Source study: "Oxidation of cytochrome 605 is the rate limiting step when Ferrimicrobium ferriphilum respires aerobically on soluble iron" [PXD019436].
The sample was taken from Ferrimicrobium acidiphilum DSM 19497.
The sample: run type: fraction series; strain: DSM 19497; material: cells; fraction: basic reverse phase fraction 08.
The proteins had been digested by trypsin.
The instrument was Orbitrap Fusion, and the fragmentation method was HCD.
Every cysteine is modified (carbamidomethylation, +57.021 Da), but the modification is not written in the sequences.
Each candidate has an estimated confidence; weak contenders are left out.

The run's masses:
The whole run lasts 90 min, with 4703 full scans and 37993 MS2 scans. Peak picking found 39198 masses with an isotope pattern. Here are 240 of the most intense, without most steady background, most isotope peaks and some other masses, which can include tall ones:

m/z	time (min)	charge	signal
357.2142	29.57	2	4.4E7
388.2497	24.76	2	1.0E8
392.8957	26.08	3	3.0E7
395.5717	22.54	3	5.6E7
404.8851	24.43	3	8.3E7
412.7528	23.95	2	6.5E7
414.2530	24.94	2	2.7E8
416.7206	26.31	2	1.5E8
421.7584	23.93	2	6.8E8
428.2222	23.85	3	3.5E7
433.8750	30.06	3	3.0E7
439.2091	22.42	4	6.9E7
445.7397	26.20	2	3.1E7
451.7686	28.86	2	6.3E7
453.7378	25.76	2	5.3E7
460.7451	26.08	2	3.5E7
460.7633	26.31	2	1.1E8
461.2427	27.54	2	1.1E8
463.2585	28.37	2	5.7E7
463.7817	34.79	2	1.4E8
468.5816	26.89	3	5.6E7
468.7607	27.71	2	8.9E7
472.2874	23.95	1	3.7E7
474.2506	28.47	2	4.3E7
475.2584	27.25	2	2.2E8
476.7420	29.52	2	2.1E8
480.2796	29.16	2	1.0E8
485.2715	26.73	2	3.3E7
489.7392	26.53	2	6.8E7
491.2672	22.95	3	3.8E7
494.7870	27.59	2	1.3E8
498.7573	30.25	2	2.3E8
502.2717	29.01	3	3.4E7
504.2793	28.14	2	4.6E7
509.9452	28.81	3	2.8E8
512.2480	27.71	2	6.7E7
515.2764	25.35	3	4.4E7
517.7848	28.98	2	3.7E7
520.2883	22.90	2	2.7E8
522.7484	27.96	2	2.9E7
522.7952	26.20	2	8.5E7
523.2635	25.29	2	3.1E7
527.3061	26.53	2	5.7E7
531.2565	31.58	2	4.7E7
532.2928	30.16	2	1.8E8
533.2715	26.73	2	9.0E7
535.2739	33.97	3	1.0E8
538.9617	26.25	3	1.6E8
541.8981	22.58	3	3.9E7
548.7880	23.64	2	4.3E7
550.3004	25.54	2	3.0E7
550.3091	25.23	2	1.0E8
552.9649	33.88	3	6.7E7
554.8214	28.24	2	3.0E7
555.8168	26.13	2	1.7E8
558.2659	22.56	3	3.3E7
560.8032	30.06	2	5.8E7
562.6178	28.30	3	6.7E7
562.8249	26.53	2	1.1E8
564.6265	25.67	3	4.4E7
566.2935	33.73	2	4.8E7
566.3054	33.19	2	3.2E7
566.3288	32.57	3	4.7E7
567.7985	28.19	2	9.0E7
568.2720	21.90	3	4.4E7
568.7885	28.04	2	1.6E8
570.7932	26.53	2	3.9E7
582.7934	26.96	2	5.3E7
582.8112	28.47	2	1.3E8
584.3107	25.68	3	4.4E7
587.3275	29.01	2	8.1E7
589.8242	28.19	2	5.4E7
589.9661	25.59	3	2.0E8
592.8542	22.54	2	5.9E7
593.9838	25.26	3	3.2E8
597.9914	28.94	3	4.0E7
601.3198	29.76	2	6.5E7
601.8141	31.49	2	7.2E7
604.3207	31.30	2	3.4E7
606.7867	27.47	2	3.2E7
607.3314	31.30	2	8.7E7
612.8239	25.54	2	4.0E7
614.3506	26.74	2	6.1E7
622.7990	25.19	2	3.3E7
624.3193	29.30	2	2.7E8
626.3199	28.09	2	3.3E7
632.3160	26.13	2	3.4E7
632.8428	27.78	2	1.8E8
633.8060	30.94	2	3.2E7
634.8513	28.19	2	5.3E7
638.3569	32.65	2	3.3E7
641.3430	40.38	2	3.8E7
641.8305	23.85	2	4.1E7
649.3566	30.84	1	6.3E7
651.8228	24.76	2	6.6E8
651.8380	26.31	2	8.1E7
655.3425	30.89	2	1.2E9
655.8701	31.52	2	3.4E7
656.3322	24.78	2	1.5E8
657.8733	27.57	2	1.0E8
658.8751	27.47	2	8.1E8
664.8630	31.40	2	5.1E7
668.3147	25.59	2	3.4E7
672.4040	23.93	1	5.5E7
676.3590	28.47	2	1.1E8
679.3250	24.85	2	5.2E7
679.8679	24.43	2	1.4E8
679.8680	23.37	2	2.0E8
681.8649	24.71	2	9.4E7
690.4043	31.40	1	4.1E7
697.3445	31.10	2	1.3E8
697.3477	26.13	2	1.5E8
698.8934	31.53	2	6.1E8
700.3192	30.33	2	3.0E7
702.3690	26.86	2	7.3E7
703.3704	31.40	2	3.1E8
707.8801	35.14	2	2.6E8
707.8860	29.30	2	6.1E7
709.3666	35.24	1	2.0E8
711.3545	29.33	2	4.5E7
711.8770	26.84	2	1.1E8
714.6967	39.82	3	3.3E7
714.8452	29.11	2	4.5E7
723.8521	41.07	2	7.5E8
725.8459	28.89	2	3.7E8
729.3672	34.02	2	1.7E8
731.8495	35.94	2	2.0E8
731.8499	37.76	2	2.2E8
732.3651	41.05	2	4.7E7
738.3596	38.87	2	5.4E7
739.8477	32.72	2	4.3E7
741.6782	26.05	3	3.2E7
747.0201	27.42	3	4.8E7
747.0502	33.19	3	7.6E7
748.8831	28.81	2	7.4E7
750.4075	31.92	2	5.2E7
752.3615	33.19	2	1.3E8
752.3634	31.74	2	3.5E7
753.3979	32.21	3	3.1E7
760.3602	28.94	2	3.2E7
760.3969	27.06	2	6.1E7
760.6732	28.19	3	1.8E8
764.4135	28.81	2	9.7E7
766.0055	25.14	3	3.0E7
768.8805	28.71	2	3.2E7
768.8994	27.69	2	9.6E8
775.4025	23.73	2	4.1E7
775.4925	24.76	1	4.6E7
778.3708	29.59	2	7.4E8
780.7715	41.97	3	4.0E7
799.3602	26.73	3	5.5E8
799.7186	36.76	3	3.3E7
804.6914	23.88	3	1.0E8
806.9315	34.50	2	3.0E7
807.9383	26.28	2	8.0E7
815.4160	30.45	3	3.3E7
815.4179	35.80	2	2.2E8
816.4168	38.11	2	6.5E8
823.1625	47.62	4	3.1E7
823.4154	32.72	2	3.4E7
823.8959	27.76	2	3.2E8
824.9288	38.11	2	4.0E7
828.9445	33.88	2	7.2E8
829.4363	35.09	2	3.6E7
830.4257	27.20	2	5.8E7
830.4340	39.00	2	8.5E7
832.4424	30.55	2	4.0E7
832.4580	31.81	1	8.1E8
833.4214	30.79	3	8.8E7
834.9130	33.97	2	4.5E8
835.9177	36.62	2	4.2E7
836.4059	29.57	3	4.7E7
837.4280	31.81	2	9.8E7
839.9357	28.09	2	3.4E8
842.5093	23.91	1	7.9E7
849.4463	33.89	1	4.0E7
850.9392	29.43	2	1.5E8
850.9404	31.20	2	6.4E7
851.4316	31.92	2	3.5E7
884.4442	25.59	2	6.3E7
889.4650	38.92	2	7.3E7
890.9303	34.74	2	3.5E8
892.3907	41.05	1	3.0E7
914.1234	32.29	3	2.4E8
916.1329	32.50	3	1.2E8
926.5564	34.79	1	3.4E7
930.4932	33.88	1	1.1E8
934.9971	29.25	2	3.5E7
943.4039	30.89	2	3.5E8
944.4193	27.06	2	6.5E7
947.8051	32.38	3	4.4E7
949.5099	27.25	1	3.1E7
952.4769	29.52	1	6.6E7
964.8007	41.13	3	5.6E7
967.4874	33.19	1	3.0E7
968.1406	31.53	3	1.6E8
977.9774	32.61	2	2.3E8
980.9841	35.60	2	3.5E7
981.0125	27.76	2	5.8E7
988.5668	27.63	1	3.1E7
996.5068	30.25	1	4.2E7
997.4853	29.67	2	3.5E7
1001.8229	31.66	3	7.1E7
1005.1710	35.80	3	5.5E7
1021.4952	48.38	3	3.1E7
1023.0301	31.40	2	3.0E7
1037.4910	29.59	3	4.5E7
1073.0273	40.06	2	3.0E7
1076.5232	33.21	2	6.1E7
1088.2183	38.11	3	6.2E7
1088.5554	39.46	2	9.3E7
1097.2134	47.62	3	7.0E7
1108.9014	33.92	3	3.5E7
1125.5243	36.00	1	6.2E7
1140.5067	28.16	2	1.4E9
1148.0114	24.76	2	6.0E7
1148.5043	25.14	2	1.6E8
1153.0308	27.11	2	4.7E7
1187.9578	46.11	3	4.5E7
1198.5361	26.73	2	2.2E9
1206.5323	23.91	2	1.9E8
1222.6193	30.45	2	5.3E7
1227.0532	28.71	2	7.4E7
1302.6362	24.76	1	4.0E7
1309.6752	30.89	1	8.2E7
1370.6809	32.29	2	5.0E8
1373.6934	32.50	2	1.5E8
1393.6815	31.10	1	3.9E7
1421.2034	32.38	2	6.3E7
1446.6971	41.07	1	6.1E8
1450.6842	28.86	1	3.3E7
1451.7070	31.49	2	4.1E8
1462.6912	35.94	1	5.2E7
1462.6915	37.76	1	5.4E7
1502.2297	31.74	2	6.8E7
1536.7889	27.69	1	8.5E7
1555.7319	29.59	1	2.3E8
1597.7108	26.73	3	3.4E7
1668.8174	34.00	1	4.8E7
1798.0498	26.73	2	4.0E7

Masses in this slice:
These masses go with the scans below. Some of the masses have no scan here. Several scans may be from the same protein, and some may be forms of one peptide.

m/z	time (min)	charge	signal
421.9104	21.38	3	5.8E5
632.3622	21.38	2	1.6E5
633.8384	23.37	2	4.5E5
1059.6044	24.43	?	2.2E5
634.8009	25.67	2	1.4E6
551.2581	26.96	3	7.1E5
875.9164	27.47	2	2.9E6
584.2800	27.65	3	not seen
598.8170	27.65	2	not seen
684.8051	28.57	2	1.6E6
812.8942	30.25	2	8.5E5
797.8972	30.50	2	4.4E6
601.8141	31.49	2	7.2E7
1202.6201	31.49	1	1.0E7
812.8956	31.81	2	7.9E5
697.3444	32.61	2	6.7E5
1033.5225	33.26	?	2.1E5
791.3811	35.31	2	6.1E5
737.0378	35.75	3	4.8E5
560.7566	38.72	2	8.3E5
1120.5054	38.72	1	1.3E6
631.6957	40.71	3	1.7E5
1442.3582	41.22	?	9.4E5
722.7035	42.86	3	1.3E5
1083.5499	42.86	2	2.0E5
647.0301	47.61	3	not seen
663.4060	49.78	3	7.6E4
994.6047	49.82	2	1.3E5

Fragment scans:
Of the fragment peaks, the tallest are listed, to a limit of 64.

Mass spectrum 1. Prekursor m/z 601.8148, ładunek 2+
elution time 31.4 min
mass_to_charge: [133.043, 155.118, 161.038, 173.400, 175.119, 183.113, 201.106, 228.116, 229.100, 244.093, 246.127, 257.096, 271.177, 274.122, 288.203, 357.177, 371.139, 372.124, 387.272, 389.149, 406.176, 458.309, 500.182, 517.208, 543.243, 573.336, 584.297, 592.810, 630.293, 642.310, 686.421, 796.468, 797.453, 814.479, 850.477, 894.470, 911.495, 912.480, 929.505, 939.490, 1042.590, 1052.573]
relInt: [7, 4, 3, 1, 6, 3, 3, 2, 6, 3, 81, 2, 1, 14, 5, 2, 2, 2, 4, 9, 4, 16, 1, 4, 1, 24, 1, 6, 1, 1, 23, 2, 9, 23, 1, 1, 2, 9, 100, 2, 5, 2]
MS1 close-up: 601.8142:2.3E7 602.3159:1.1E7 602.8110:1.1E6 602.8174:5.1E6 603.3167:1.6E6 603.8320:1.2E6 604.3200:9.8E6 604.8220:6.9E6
Match: CIDQLDAVIR 0.99
Protein: DNA topoisomerase (ATP-hydrolyzing) (gyrA, A0A0D8FTI6)
What each peak is: 929.51: y8, 246.13: a2, 573.34: y5, 814.48: y7, 686.42: y6, 458.31: y4, 274.12: b2, 389.15: b3, 912.48: y8-NH3, 797.45: y7-NH3, 133.04: a1, 175.12: y1, 592.81: prec-H2O++, 1042.59: y9, 288.20: y2, 517.21: b4, 387.27: y3, 244.09: int(DQ), 911.50: y8-H2O, 357.18: int(IDQ), 371.14: b3-H2O, 796.47: y7-H2O, 500.18: b4-NH3, 630.29: b5, 271.18: y2-NH3

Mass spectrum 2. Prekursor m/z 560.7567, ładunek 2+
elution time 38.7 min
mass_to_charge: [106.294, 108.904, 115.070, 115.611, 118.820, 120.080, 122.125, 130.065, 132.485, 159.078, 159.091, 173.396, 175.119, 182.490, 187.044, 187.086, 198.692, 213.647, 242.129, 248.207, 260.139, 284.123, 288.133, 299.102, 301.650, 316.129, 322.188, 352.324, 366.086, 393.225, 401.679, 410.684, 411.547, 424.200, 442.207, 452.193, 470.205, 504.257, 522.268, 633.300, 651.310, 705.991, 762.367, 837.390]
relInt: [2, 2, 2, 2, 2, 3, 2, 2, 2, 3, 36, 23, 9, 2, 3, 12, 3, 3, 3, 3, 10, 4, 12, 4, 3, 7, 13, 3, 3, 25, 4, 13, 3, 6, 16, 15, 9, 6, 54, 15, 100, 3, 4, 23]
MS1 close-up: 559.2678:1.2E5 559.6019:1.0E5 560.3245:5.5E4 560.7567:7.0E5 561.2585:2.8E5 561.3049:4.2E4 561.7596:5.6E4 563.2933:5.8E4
Match: [Gln->pyro-Glu]-QATWEEAFR 0.99
Protein: Putative formate dehydrogenase (FEAC_13830, A0A0D8FUU6)
What each peak is: 651.31: y5, 522.27: y4, 159.09: imm W, 393.23: y3, 837.39: y6, 442.21: a4, 633.30: y5-H2O, 452.19: b4-H2O, 410.68: y6-NH3++, 322.19: y2, 288.13: int(TW), 260.14: int(TW-CO), 175.12: y1, 470.21: b4, 316.13: int(WE), 504.26: y4-H2O, 284.12: b3, 120.08: imm F

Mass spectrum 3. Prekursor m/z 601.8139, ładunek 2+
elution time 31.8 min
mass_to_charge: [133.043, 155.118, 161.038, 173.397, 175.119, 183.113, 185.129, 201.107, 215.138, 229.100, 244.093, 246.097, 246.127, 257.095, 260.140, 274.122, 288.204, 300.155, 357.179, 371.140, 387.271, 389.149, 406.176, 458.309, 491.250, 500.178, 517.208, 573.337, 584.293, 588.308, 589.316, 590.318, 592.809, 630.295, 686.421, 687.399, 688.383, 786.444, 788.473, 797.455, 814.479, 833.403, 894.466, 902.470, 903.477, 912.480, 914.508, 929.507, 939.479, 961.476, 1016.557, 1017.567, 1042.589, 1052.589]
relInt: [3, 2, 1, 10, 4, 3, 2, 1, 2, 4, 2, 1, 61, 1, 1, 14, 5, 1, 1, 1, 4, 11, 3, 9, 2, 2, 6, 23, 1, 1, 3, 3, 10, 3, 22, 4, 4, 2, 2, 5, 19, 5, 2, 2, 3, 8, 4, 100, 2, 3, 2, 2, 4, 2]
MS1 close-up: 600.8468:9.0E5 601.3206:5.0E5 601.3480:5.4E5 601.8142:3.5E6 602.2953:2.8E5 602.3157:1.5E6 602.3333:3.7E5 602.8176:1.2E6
The same precursor as scan 1 and at about the same time. Shared peaks include that scan's y2, y3, y4, y5, y6, y7, y8 and y9.
Match: CIDQLDAVIR 0.99
Protein: DNA topoisomerase (ATP-hydrolyzing) (gyrA, A0A0D8FTI6)
What each peak is: 929.51: y8, 246.13: a2, 573.34: y5, 686.42: y6, 814.48: y7, 274.12: b2, 389.15: b3, 592.81: prec-H2O++, 458.31: y4, 912.48: y8-NH3, 517.21: b4, 797.46: y7-NH3, 288.20: y2, 1042.59: y9, 175.12: y1, 387.27: y3, 133.04: a1, 630.30: b5, 244.09: int(DQ), 500.18: b4-NH3, 357.18: int(IDQ), 371.14: b3-H2O, 300.16: int(LDA)

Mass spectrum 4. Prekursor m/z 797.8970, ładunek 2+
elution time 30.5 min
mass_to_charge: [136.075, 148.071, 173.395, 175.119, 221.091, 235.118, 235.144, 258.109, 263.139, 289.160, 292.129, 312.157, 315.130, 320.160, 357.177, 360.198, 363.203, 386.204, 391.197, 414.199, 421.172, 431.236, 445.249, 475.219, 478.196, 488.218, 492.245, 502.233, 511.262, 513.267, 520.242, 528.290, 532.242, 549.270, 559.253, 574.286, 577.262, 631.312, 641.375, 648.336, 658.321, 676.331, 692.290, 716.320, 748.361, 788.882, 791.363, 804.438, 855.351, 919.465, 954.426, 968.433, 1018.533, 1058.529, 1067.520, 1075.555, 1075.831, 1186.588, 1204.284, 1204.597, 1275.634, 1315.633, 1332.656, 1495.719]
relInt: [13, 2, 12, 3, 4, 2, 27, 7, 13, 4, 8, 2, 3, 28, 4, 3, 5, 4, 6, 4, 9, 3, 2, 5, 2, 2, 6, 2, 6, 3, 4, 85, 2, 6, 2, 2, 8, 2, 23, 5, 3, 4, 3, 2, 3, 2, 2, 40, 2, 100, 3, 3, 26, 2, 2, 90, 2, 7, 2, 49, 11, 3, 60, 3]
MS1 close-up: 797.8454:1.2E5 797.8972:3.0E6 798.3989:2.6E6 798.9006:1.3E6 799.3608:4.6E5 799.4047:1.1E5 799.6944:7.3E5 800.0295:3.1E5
Match: VYGAEGVDYLPAANR 0.99
Protein: Formate--tetrahydrofolate ligase (fhs, A0A0D8FUQ0)
What each peak is: 919.47: y8, 1075.56: y10, 528.29: y5, 1332.66: y13, 1204.60: y11, 804.44: y7, 320.16: b3, 235.14: a2, 1018.53: y9, 641.38: y6, 136.08: imm Y, 263.14: b2, 1275.63: y12, 421.17: int(YGAE), 577.26: b6, 292.13: int(YGA), 1186.59: y11-H2O, 258.11: int(GAE), 391.20: b4, 492.25: a5, 511.26: y5-NH3, 549.27: a6, 363.20: a4, 648.34: a7, 289.16: y2, 520.24: b5, 221.09: int(YG), 357.18: int(AEGV), 676.33: b7, 175.12: y1, 748.36: y14++, 315.13: int(GAEG), 658.32: b7-H2O, 431.24: y4, 360.20: y3, 1315.63: y13-NH3, 954.43: b9, 1495.72: y14, 791.36: b8, 559.25: b6-H2O, 502.23: b5-H2O, 1058.53: y10-NH3

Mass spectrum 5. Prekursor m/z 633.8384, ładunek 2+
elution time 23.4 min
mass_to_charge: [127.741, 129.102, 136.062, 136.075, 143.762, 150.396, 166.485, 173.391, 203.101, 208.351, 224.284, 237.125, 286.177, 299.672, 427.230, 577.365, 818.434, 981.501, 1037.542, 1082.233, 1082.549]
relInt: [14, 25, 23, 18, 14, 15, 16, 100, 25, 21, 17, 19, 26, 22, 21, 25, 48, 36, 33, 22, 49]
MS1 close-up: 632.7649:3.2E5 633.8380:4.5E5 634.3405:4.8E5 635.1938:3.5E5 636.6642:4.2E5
Match: LATYNNLTQTK 0.90
Protein: Bacterial membrane protein YfhO (FEAC_03120, A0A0D8FXK0)
What each peak is: 1082.55: y9, 818.43: y7, 981.50: y8, 286.18: b3, 129.10: y1-H2O, 136.08: imm Y

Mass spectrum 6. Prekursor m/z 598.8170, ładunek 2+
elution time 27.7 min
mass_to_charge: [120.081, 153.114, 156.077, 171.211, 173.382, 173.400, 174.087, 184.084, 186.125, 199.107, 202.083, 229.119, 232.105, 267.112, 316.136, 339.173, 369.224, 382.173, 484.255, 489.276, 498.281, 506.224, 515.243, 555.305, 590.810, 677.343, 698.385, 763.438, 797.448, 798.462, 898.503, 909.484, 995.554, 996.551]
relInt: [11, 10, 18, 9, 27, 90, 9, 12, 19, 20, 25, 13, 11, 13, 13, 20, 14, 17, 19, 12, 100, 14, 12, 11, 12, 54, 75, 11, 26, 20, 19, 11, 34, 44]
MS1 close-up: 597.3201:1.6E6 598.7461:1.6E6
Match: SNPTVTILSQH 0.99
Protein: Bacterial membrane protein YfhO (FEAC_03120, A0A0D8FXK0)
What each peak is: 498.28: y9++, 698.39: y6, 995.55: y9, 797.45: y7, 202.08: b2, 199.11: int(PT), 484.26: y4, 898.50: y8, 156.08: y1, 382.17: b4-H2O, 267.11: y2-NH3, 489.28: y9-H2O++, 555.31: y10++, 174.09: a2

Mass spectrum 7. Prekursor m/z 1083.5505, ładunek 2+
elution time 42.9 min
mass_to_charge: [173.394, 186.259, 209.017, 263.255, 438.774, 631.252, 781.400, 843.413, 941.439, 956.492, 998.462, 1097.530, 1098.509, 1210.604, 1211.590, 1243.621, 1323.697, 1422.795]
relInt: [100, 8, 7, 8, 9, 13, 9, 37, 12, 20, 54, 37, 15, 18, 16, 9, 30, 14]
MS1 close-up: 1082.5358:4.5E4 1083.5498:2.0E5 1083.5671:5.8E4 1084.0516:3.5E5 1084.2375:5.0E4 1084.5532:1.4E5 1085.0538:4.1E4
Match: DIEASDLVLIVGSNTAESHPV 0.90
Protein: Putative formate dehydrogenase (FEAC_13830, A0A0D8FUU6)
What each peak is: 998.46: y10, 1097.53: y11, 843.41: b8, 1323.70: y13, 956.49: b9, 1210.60: y12, 631.25: b6, 941.44: y9

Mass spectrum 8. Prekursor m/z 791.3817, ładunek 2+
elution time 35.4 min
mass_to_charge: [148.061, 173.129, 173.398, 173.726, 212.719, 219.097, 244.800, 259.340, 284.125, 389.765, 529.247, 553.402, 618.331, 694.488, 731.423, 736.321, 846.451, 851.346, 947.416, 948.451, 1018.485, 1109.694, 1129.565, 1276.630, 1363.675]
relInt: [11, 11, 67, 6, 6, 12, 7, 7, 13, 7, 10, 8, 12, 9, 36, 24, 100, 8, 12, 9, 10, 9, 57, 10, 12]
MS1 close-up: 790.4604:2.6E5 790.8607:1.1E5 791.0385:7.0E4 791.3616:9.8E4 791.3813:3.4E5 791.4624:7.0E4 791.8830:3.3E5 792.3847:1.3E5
Match: RSQFVIDPGEFSAE 0.99
Protein: DNA topoisomerase (ATP-hydrolyzing) (gyrA, A0A0D8FTI6)
What each peak is: 846.45: b7, 1129.57: b10, 731.42: b6, 736.32: y7, 284.13: int(PGE), 618.33: b5, 219.10: y2, 1363.68: b12, 148.06: y1, 1276.63: b11, 851.35: y8

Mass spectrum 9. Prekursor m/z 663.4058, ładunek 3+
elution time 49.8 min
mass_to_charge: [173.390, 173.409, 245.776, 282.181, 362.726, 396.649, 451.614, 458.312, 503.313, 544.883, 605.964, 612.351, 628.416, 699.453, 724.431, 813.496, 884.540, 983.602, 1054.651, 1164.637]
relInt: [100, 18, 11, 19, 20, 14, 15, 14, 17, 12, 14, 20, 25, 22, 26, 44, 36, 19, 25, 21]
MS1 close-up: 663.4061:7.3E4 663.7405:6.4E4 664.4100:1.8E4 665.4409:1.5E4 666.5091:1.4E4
Match: QAAINLLPLAVANAAVLAVR 0.90
Protein: biotin--[biotin carboxyl-carrier protein] ligase (birA, A0A0D8FXV8)
What each peak is: 813.50: y8, 884.54: y9, 724.43: b7, 628.42: y6, 1054.65: y11, 699.45: y7, 282.18: int(PLA), 983.60: y10, 458.31: y4

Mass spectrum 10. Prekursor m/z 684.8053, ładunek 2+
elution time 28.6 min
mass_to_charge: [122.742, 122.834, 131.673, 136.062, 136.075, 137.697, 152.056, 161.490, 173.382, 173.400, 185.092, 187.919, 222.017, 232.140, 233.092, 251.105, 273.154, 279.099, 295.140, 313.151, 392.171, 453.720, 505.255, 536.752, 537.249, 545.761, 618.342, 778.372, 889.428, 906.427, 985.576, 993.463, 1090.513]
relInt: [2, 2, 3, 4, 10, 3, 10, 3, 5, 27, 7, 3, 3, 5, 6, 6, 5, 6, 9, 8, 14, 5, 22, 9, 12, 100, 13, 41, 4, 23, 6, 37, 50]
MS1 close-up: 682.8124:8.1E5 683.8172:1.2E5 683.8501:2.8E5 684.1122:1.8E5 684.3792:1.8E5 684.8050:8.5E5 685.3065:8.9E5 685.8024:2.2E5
Match: YDPSQCILCGR 0.99
Protein: Putative formate dehydrogenase (FEAC_13830, A0A0D8FUU6)
What each peak is: 545.76: y9++, 1090.51: y9, 778.37: y6, 993.46: y8, 906.43: y7, 505.26: y4, 392.17: y3, 618.34: y5, 537.25: y9-NH3++, 136.08: imm Y, 536.75: y9-H2O++, 295.14: int(PSQ-H2O), 313.15: int(PSQ), 185.09: int(PS), 251.11: a2, 279.10: b2, 453.72: y7++, 232.14: y2

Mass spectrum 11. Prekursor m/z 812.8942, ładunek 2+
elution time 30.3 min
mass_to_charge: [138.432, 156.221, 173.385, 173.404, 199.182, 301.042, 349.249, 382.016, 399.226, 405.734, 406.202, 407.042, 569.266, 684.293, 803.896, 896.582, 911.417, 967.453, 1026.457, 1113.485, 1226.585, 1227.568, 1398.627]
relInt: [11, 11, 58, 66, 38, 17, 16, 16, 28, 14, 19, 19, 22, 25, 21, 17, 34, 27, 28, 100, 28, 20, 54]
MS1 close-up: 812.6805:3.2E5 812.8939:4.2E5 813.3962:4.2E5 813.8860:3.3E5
Match: LIDGISDVQN[Deamidated]YSSGR 0.95
Protein: DNA topoisomerase (ATP-hydrolyzing) (gyrA, A0A0D8FTI6)
What each peak is: 1113.49: y10, 1398.63: y13, 199.18: a2, 911.42: y8, 1026.46: y9, 1226.59: y11, 399.23: b4, 684.29: y6, 569.27: y5, 803.90: prec-H2O++, 406.20: y4

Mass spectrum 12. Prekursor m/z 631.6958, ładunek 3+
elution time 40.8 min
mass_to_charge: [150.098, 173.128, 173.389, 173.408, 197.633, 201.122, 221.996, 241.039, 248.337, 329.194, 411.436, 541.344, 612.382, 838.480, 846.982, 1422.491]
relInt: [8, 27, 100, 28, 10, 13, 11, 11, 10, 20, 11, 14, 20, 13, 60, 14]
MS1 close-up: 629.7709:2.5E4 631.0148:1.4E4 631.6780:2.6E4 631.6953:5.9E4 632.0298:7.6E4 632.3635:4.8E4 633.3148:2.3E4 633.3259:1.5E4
Match: SIATLLHGAGVNFAVLGPR 0.60
Protein: Anaerobic glycerol-3-phosphate dehydrogenase subunit C (glpC1, A0A0D8FV79), if the peptide is right
What each peak is: 846.98: y17++, 173.13: a2, 329.19: y3, 612.38: y6, 541.34: y5, 838.48: y17-NH3++, 201.12: b2

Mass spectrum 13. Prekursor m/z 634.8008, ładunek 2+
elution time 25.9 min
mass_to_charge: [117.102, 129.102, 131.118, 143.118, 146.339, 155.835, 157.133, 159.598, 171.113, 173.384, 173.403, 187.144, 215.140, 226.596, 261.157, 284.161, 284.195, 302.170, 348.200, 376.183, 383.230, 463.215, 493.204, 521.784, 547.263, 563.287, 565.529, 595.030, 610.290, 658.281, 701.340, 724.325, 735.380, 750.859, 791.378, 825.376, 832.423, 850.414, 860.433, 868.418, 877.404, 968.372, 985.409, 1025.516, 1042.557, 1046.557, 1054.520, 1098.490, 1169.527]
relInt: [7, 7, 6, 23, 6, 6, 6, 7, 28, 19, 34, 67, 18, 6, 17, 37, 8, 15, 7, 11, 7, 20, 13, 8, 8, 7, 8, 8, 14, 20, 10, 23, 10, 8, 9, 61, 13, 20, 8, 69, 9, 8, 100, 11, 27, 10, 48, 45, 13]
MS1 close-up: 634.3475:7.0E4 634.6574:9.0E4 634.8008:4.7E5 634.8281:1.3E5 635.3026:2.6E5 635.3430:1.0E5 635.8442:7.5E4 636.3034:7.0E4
Match: VAICTNFSN[Deamidated]GGK 0.99
Protein: Formate--tetrahydrofolate ligase (fhs, A0A0D8FUQ0)
What each peak is: 985.41: y9, 825.38: y8, 1098.49: y10, 171.11: b2, 724.33: y7, 143.12: a2, 463.22: y5, 261.16: y3, 610.29: y6, 493.20: y9++, 1169.53: y11, 376.18: y4, 284.20: b3, 968.37: y9-NH3, 129.10: y1-H2O

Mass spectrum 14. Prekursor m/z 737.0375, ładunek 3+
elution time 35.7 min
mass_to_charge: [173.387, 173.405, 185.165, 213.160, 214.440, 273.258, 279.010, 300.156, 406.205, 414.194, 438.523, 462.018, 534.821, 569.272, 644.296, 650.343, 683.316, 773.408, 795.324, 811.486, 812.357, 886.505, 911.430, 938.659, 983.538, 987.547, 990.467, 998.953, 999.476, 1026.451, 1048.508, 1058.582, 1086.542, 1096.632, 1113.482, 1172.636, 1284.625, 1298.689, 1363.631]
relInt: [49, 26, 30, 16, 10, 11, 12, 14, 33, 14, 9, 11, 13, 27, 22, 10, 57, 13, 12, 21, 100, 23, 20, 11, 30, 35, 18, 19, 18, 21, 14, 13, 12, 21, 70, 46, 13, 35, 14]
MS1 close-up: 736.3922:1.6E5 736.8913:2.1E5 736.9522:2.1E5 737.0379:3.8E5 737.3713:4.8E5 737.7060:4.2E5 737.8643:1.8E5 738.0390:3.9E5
Compared with scan 11, this peptide measures about 584.32 Da heavier. Shared peaks include scan 11's y4, y5, y8, y9 and y10. Moved by the same mass: that scan's b4 to 983.54 (b9 here).
Match: LVEDKLIDGISDVQ[Deamidated]NYSSGR 0.95
Protein: DNA topoisomerase (ATP-hydrolyzing) (gyrA, A0A0D8FTI6)
What each peak is: 812.36: y7, 1113.48: y10, 683.32: y6, 1298.69: b12, 406.21: y4, 185.17: a2, 983.54: b9, 569.27: y5, 811.49: b7, 1096.63: b10, 1026.45: y9, 911.43: y8, 990.47: y18-NH3++, 213.16: b2, 1048.51: y19++, 795.32: y7-NH3

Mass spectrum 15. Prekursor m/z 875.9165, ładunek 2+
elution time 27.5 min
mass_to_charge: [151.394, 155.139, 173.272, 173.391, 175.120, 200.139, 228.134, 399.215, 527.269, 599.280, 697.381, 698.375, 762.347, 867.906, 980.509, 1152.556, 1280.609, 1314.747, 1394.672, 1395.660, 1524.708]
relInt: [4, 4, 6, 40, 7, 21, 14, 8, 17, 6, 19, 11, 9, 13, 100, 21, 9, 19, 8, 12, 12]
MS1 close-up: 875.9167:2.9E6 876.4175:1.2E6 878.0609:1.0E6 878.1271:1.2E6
Match: NIENQGDPWGLGASHR 0.99
Protein: Anaerobic glycerol-3-phosphate dehydrogenase subunit C (glpC1, A0A0D8FV79)
What each peak is: 980.51: y9, 1152.56: y11, 200.14: a2, 697.38: y7, 527.27: y5, 228.13: b2, 1280.61: y12, 762.35: y14++, 399.22: y3, 1394.67: y13, 175.12: y1, 599.28: b5

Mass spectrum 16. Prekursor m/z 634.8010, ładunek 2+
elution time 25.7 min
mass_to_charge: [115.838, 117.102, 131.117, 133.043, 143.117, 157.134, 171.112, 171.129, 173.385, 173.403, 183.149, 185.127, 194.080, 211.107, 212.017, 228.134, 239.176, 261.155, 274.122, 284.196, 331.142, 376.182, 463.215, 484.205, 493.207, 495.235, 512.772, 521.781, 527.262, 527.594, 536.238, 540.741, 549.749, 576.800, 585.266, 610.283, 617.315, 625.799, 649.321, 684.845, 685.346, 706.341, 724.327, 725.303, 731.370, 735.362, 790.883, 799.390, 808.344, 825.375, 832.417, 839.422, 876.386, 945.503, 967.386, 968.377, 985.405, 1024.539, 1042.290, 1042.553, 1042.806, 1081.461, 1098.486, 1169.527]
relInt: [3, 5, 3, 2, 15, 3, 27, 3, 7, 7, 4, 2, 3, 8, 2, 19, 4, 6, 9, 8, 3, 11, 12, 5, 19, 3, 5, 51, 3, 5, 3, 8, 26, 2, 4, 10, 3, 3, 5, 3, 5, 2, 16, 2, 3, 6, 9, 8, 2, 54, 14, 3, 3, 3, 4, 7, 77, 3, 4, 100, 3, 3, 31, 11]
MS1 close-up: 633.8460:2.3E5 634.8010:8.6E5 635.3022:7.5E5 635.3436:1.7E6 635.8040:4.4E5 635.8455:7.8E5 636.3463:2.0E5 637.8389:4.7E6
Same precursor as scan 13 and at about the same time. Recurring here: that scan's y5, y6, y7, y8, y9, y9++, y10 and y11.
Match: VAICTNFSN[Deamidated]GGK 0.99
Protein: Formate--tetrahydrofolate ligase (fhs, A0A0D8FUQ0)
What each peak is: 985.41: y9, 825.38: y8, 1098.49: y10, 171.11: b2, 549.75: y10++, 493.21: y9++, 724.33: y7, 143.12: a2, 463.22: y5, 1169.53: y11, 376.18: y4, 610.28: y6, 274.12: int(IC), 540.74: y10-H2O++, 284.20: b3, 968.38: y9-NH3, 261.16: y3, 484.21: y9-H2O++, 967.39: y9-H2O, 585.27: y11++, 625.80: prec-H2O++, 876.39: b8-NH3, 527.26: b5-H2O, 1081.46: y10-NH3, 157.13: int(AI-CO), 133.04: imm C(cam), 808.34: y8-NH3, 185.13: int(AI)

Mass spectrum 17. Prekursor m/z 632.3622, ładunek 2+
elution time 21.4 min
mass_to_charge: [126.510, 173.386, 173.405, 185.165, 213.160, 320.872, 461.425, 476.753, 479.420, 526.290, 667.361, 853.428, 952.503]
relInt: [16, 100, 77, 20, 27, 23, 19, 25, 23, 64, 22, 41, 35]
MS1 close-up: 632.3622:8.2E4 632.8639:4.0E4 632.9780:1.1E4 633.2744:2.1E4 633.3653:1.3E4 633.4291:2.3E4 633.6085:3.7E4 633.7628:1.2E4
Match: LVVVADHQVAGR 0.90
Protein: biotin--[biotin carboxyl-carrier protein] ligase (birA, A0A0D8FXV8)
What each peak is: 526.29: y10++, 853.43: y8, 952.50: y9, 213.16: b2, 476.75: y9++, 667.36: y6, 185.17: a2

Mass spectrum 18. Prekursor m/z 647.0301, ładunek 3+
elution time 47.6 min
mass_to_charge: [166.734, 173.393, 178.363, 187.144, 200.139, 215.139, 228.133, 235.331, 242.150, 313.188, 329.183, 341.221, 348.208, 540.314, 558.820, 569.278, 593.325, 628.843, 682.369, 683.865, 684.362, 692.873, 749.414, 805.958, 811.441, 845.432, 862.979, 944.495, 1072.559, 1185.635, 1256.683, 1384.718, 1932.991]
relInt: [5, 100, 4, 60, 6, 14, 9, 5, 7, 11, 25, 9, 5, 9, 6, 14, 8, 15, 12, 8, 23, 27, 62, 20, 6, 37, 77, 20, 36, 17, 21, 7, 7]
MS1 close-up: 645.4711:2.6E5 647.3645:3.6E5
Match: TLNLLQAIQVYIEHQR 0.99
Protein: DNA topoisomerase (ATP-hydrolyzing) (gyrA, A0A0D8FTI6)
What each peak is: 862.98: y14++, 749.41: y12++, 187.14: a2, 845.43: y6, 1072.56: y8, 692.87: y11++, 329.18: b3, 684.36: y11-NH3++, 1256.68: y10, 805.96: y13++, 944.50: y7, 1185.64: y9, 628.84: y10++, 215.14: b2, 569.28: y4, 682.37: y5, 313.19: int(LQA), 228.13: int(LN), 341.22: int(LNL), 683.87: y11-H2O++, 593.33: y9++, 1384.72: y11, 242.15: int(LQ), 200.14: int(LN-CO)

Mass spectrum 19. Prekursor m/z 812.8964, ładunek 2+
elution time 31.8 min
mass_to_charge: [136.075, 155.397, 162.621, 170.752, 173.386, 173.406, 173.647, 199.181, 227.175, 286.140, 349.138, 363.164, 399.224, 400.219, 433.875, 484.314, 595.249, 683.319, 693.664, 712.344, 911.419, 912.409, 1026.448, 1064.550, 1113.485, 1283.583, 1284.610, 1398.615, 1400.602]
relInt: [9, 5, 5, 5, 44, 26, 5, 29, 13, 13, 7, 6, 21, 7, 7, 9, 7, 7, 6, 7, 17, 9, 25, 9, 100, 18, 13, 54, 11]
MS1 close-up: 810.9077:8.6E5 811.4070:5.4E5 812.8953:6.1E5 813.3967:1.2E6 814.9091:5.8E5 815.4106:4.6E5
Same precursor as scan 11. A modification may sit on another residue here, which would move the fragments between the two sites. Recurring here: scan 11's b4, y8, y9, y10 and y13.
Match: LIDGISDVQ[Deamidated]NYSSGR 0.85; else LIDGISDVQN[Deamidated]YSSGR 0.10
Too few site-determining ions to place the modification firmly.
Protein: DNA topoisomerase (ATP-hydrolyzing) (gyrA, A0A0D8FTI6)
What each peak is under the best match: 1113.49: y10, 1398.62: y13, 199.18: a2, 1026.45: y9, 399.22: b4, 1283.58: y12, 911.42: y8, 286.14: int(IDG), 227.18: b2, 136.08: imm Y, 683.32: y6

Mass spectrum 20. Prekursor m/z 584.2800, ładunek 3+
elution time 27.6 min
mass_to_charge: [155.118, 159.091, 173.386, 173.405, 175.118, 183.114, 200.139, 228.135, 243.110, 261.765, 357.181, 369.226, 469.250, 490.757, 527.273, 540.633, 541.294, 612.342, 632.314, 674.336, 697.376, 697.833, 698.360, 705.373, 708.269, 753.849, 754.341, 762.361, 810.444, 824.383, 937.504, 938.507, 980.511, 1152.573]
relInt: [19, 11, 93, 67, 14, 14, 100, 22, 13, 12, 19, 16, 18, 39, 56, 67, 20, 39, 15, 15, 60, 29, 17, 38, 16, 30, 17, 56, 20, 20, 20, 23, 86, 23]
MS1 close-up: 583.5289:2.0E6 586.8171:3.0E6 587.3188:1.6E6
The same neutral mass as scan 15, in a different charge state and at about the same time. The peaks in common include that scan's b2, y1, y5, y7, y9, y11 and y14++.
Match: NIENQGDPWGLGASHR 0.90
Protein: Anaerobic glycerol-3-phosphate dehydrogenase subunit C (glpC1, A0A0D8FV79)
What each peak is: 200.14: a2, 980.51: y9, 697.38: y7, 527.27: y5, 762.36: y14++, 490.76: y9++, 753.85: y14-NH3++, 697.83: y13++, 1152.57: y11, 228.14: b2, 357.18: b3, 175.12: y1, 243.11: int(NQ), 159.09: imm W

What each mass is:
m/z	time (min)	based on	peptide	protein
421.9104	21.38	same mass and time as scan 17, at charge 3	LVVVADHQVAGR	birA
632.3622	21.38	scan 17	LVVVADHQVAGR	birA
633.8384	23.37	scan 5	LATYNNLTQTK	Bacterial membrane protein YfhO (A0A0D8FXK0)
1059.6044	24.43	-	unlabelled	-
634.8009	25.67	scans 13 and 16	VAICTNFSN[Deamidated]GGK	fhs
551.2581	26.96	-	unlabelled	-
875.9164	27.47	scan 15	NIENQGDPWGLGASHR	glpC1
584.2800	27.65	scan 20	NIENQGDPWGLGASHR	glpC1
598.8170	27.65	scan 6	SNPTVTILSQH	Bacterial membrane protein YfhO (A0A0D8FXK0)
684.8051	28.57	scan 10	YDPSQCILCGR	Putative formate dehydrogenase (A0A0D8FUU6)
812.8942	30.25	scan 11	LIDGISDVQN[Deamidated]YSSGR	gyrA
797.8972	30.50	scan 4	VYGAEGVDYLPAANR	fhs
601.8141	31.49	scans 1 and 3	CIDQLDAVIR	gyrA
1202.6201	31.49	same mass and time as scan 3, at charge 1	CIDQLDAVIR	gyrA
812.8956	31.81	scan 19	LIDGISDVQ[Deamidated]NYSSGR (site uncertain)	gyrA
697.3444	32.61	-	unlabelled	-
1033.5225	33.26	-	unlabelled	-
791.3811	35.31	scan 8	RSQFVIDPGEFSAE	gyrA
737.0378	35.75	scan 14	LVEDKLIDGISDVQ[Deamidated]NYSSGR	gyrA
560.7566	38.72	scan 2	[Gln->pyro-Glu]-QATWEEAFR	Putative formate dehydrogenase (A0A0D8FUU6)
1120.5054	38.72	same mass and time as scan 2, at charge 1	[Gln->pyro-Glu]-QATWEEAFR	Putative formate dehydrogenase (A0A0D8FUU6)
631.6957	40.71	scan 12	SIATLLHGAGVNFAVLGPR (uncertain)	glpC1, if the peptide is right
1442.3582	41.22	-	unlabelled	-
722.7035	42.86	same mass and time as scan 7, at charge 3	DIEASDLVLIVGSNTAESHPV	Putative formate dehydrogenase (A0A0D8FUU6)
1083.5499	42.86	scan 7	DIEASDLVLIVGSNTAESHPV	Putative formate dehydrogenase (A0A0D8FUU6)
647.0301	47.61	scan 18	TLNLLQAIQVYIEHQR	gyrA
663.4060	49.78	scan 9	QAAINLLPLAVANAAVLAVR	birA
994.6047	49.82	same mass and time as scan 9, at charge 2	QAAINLLPLAVANAAVLAVR	birA

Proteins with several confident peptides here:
- Scans 1, 3, 8, 11, 14, 18 and 19: 5 peptides of DNA topoisomerase (ATP-hydrolyzing) (gyrA, A0A0D8FTI6). These scans cover residues 284-303, 348-363, 390-399 and 489-502 of its 820 residues.
- Scans 2, 7 and 10: 3 peptides of Putative formate dehydrogenase (FEAC_13830, A0A0D8FUU6). These scans cover residues 141-151, 328-336 and 413-433 of its 995 residues.
- Scans 4, 13 and 16: 2 peptides of Formate--tetrahydrofolate ligase (fhs, A0A0D8FUQ0). These scans cover residues 411-422 and 462-476 of its 563 residues.
- Scans 5 and 6: 2 peptides of Bacterial membrane protein YfhO (FEAC_03120, A0A0D8FXK0). These scans cover residues 572-582 and 767-777 of its 874 residues.
- Scans 9 and 17: 2 peptides of biotin--[biotin carboxyl-carrier protein] ligase (birA, A0A0D8FXV8). These scans cover residues 34-45 and 71-90 of its 255 residues.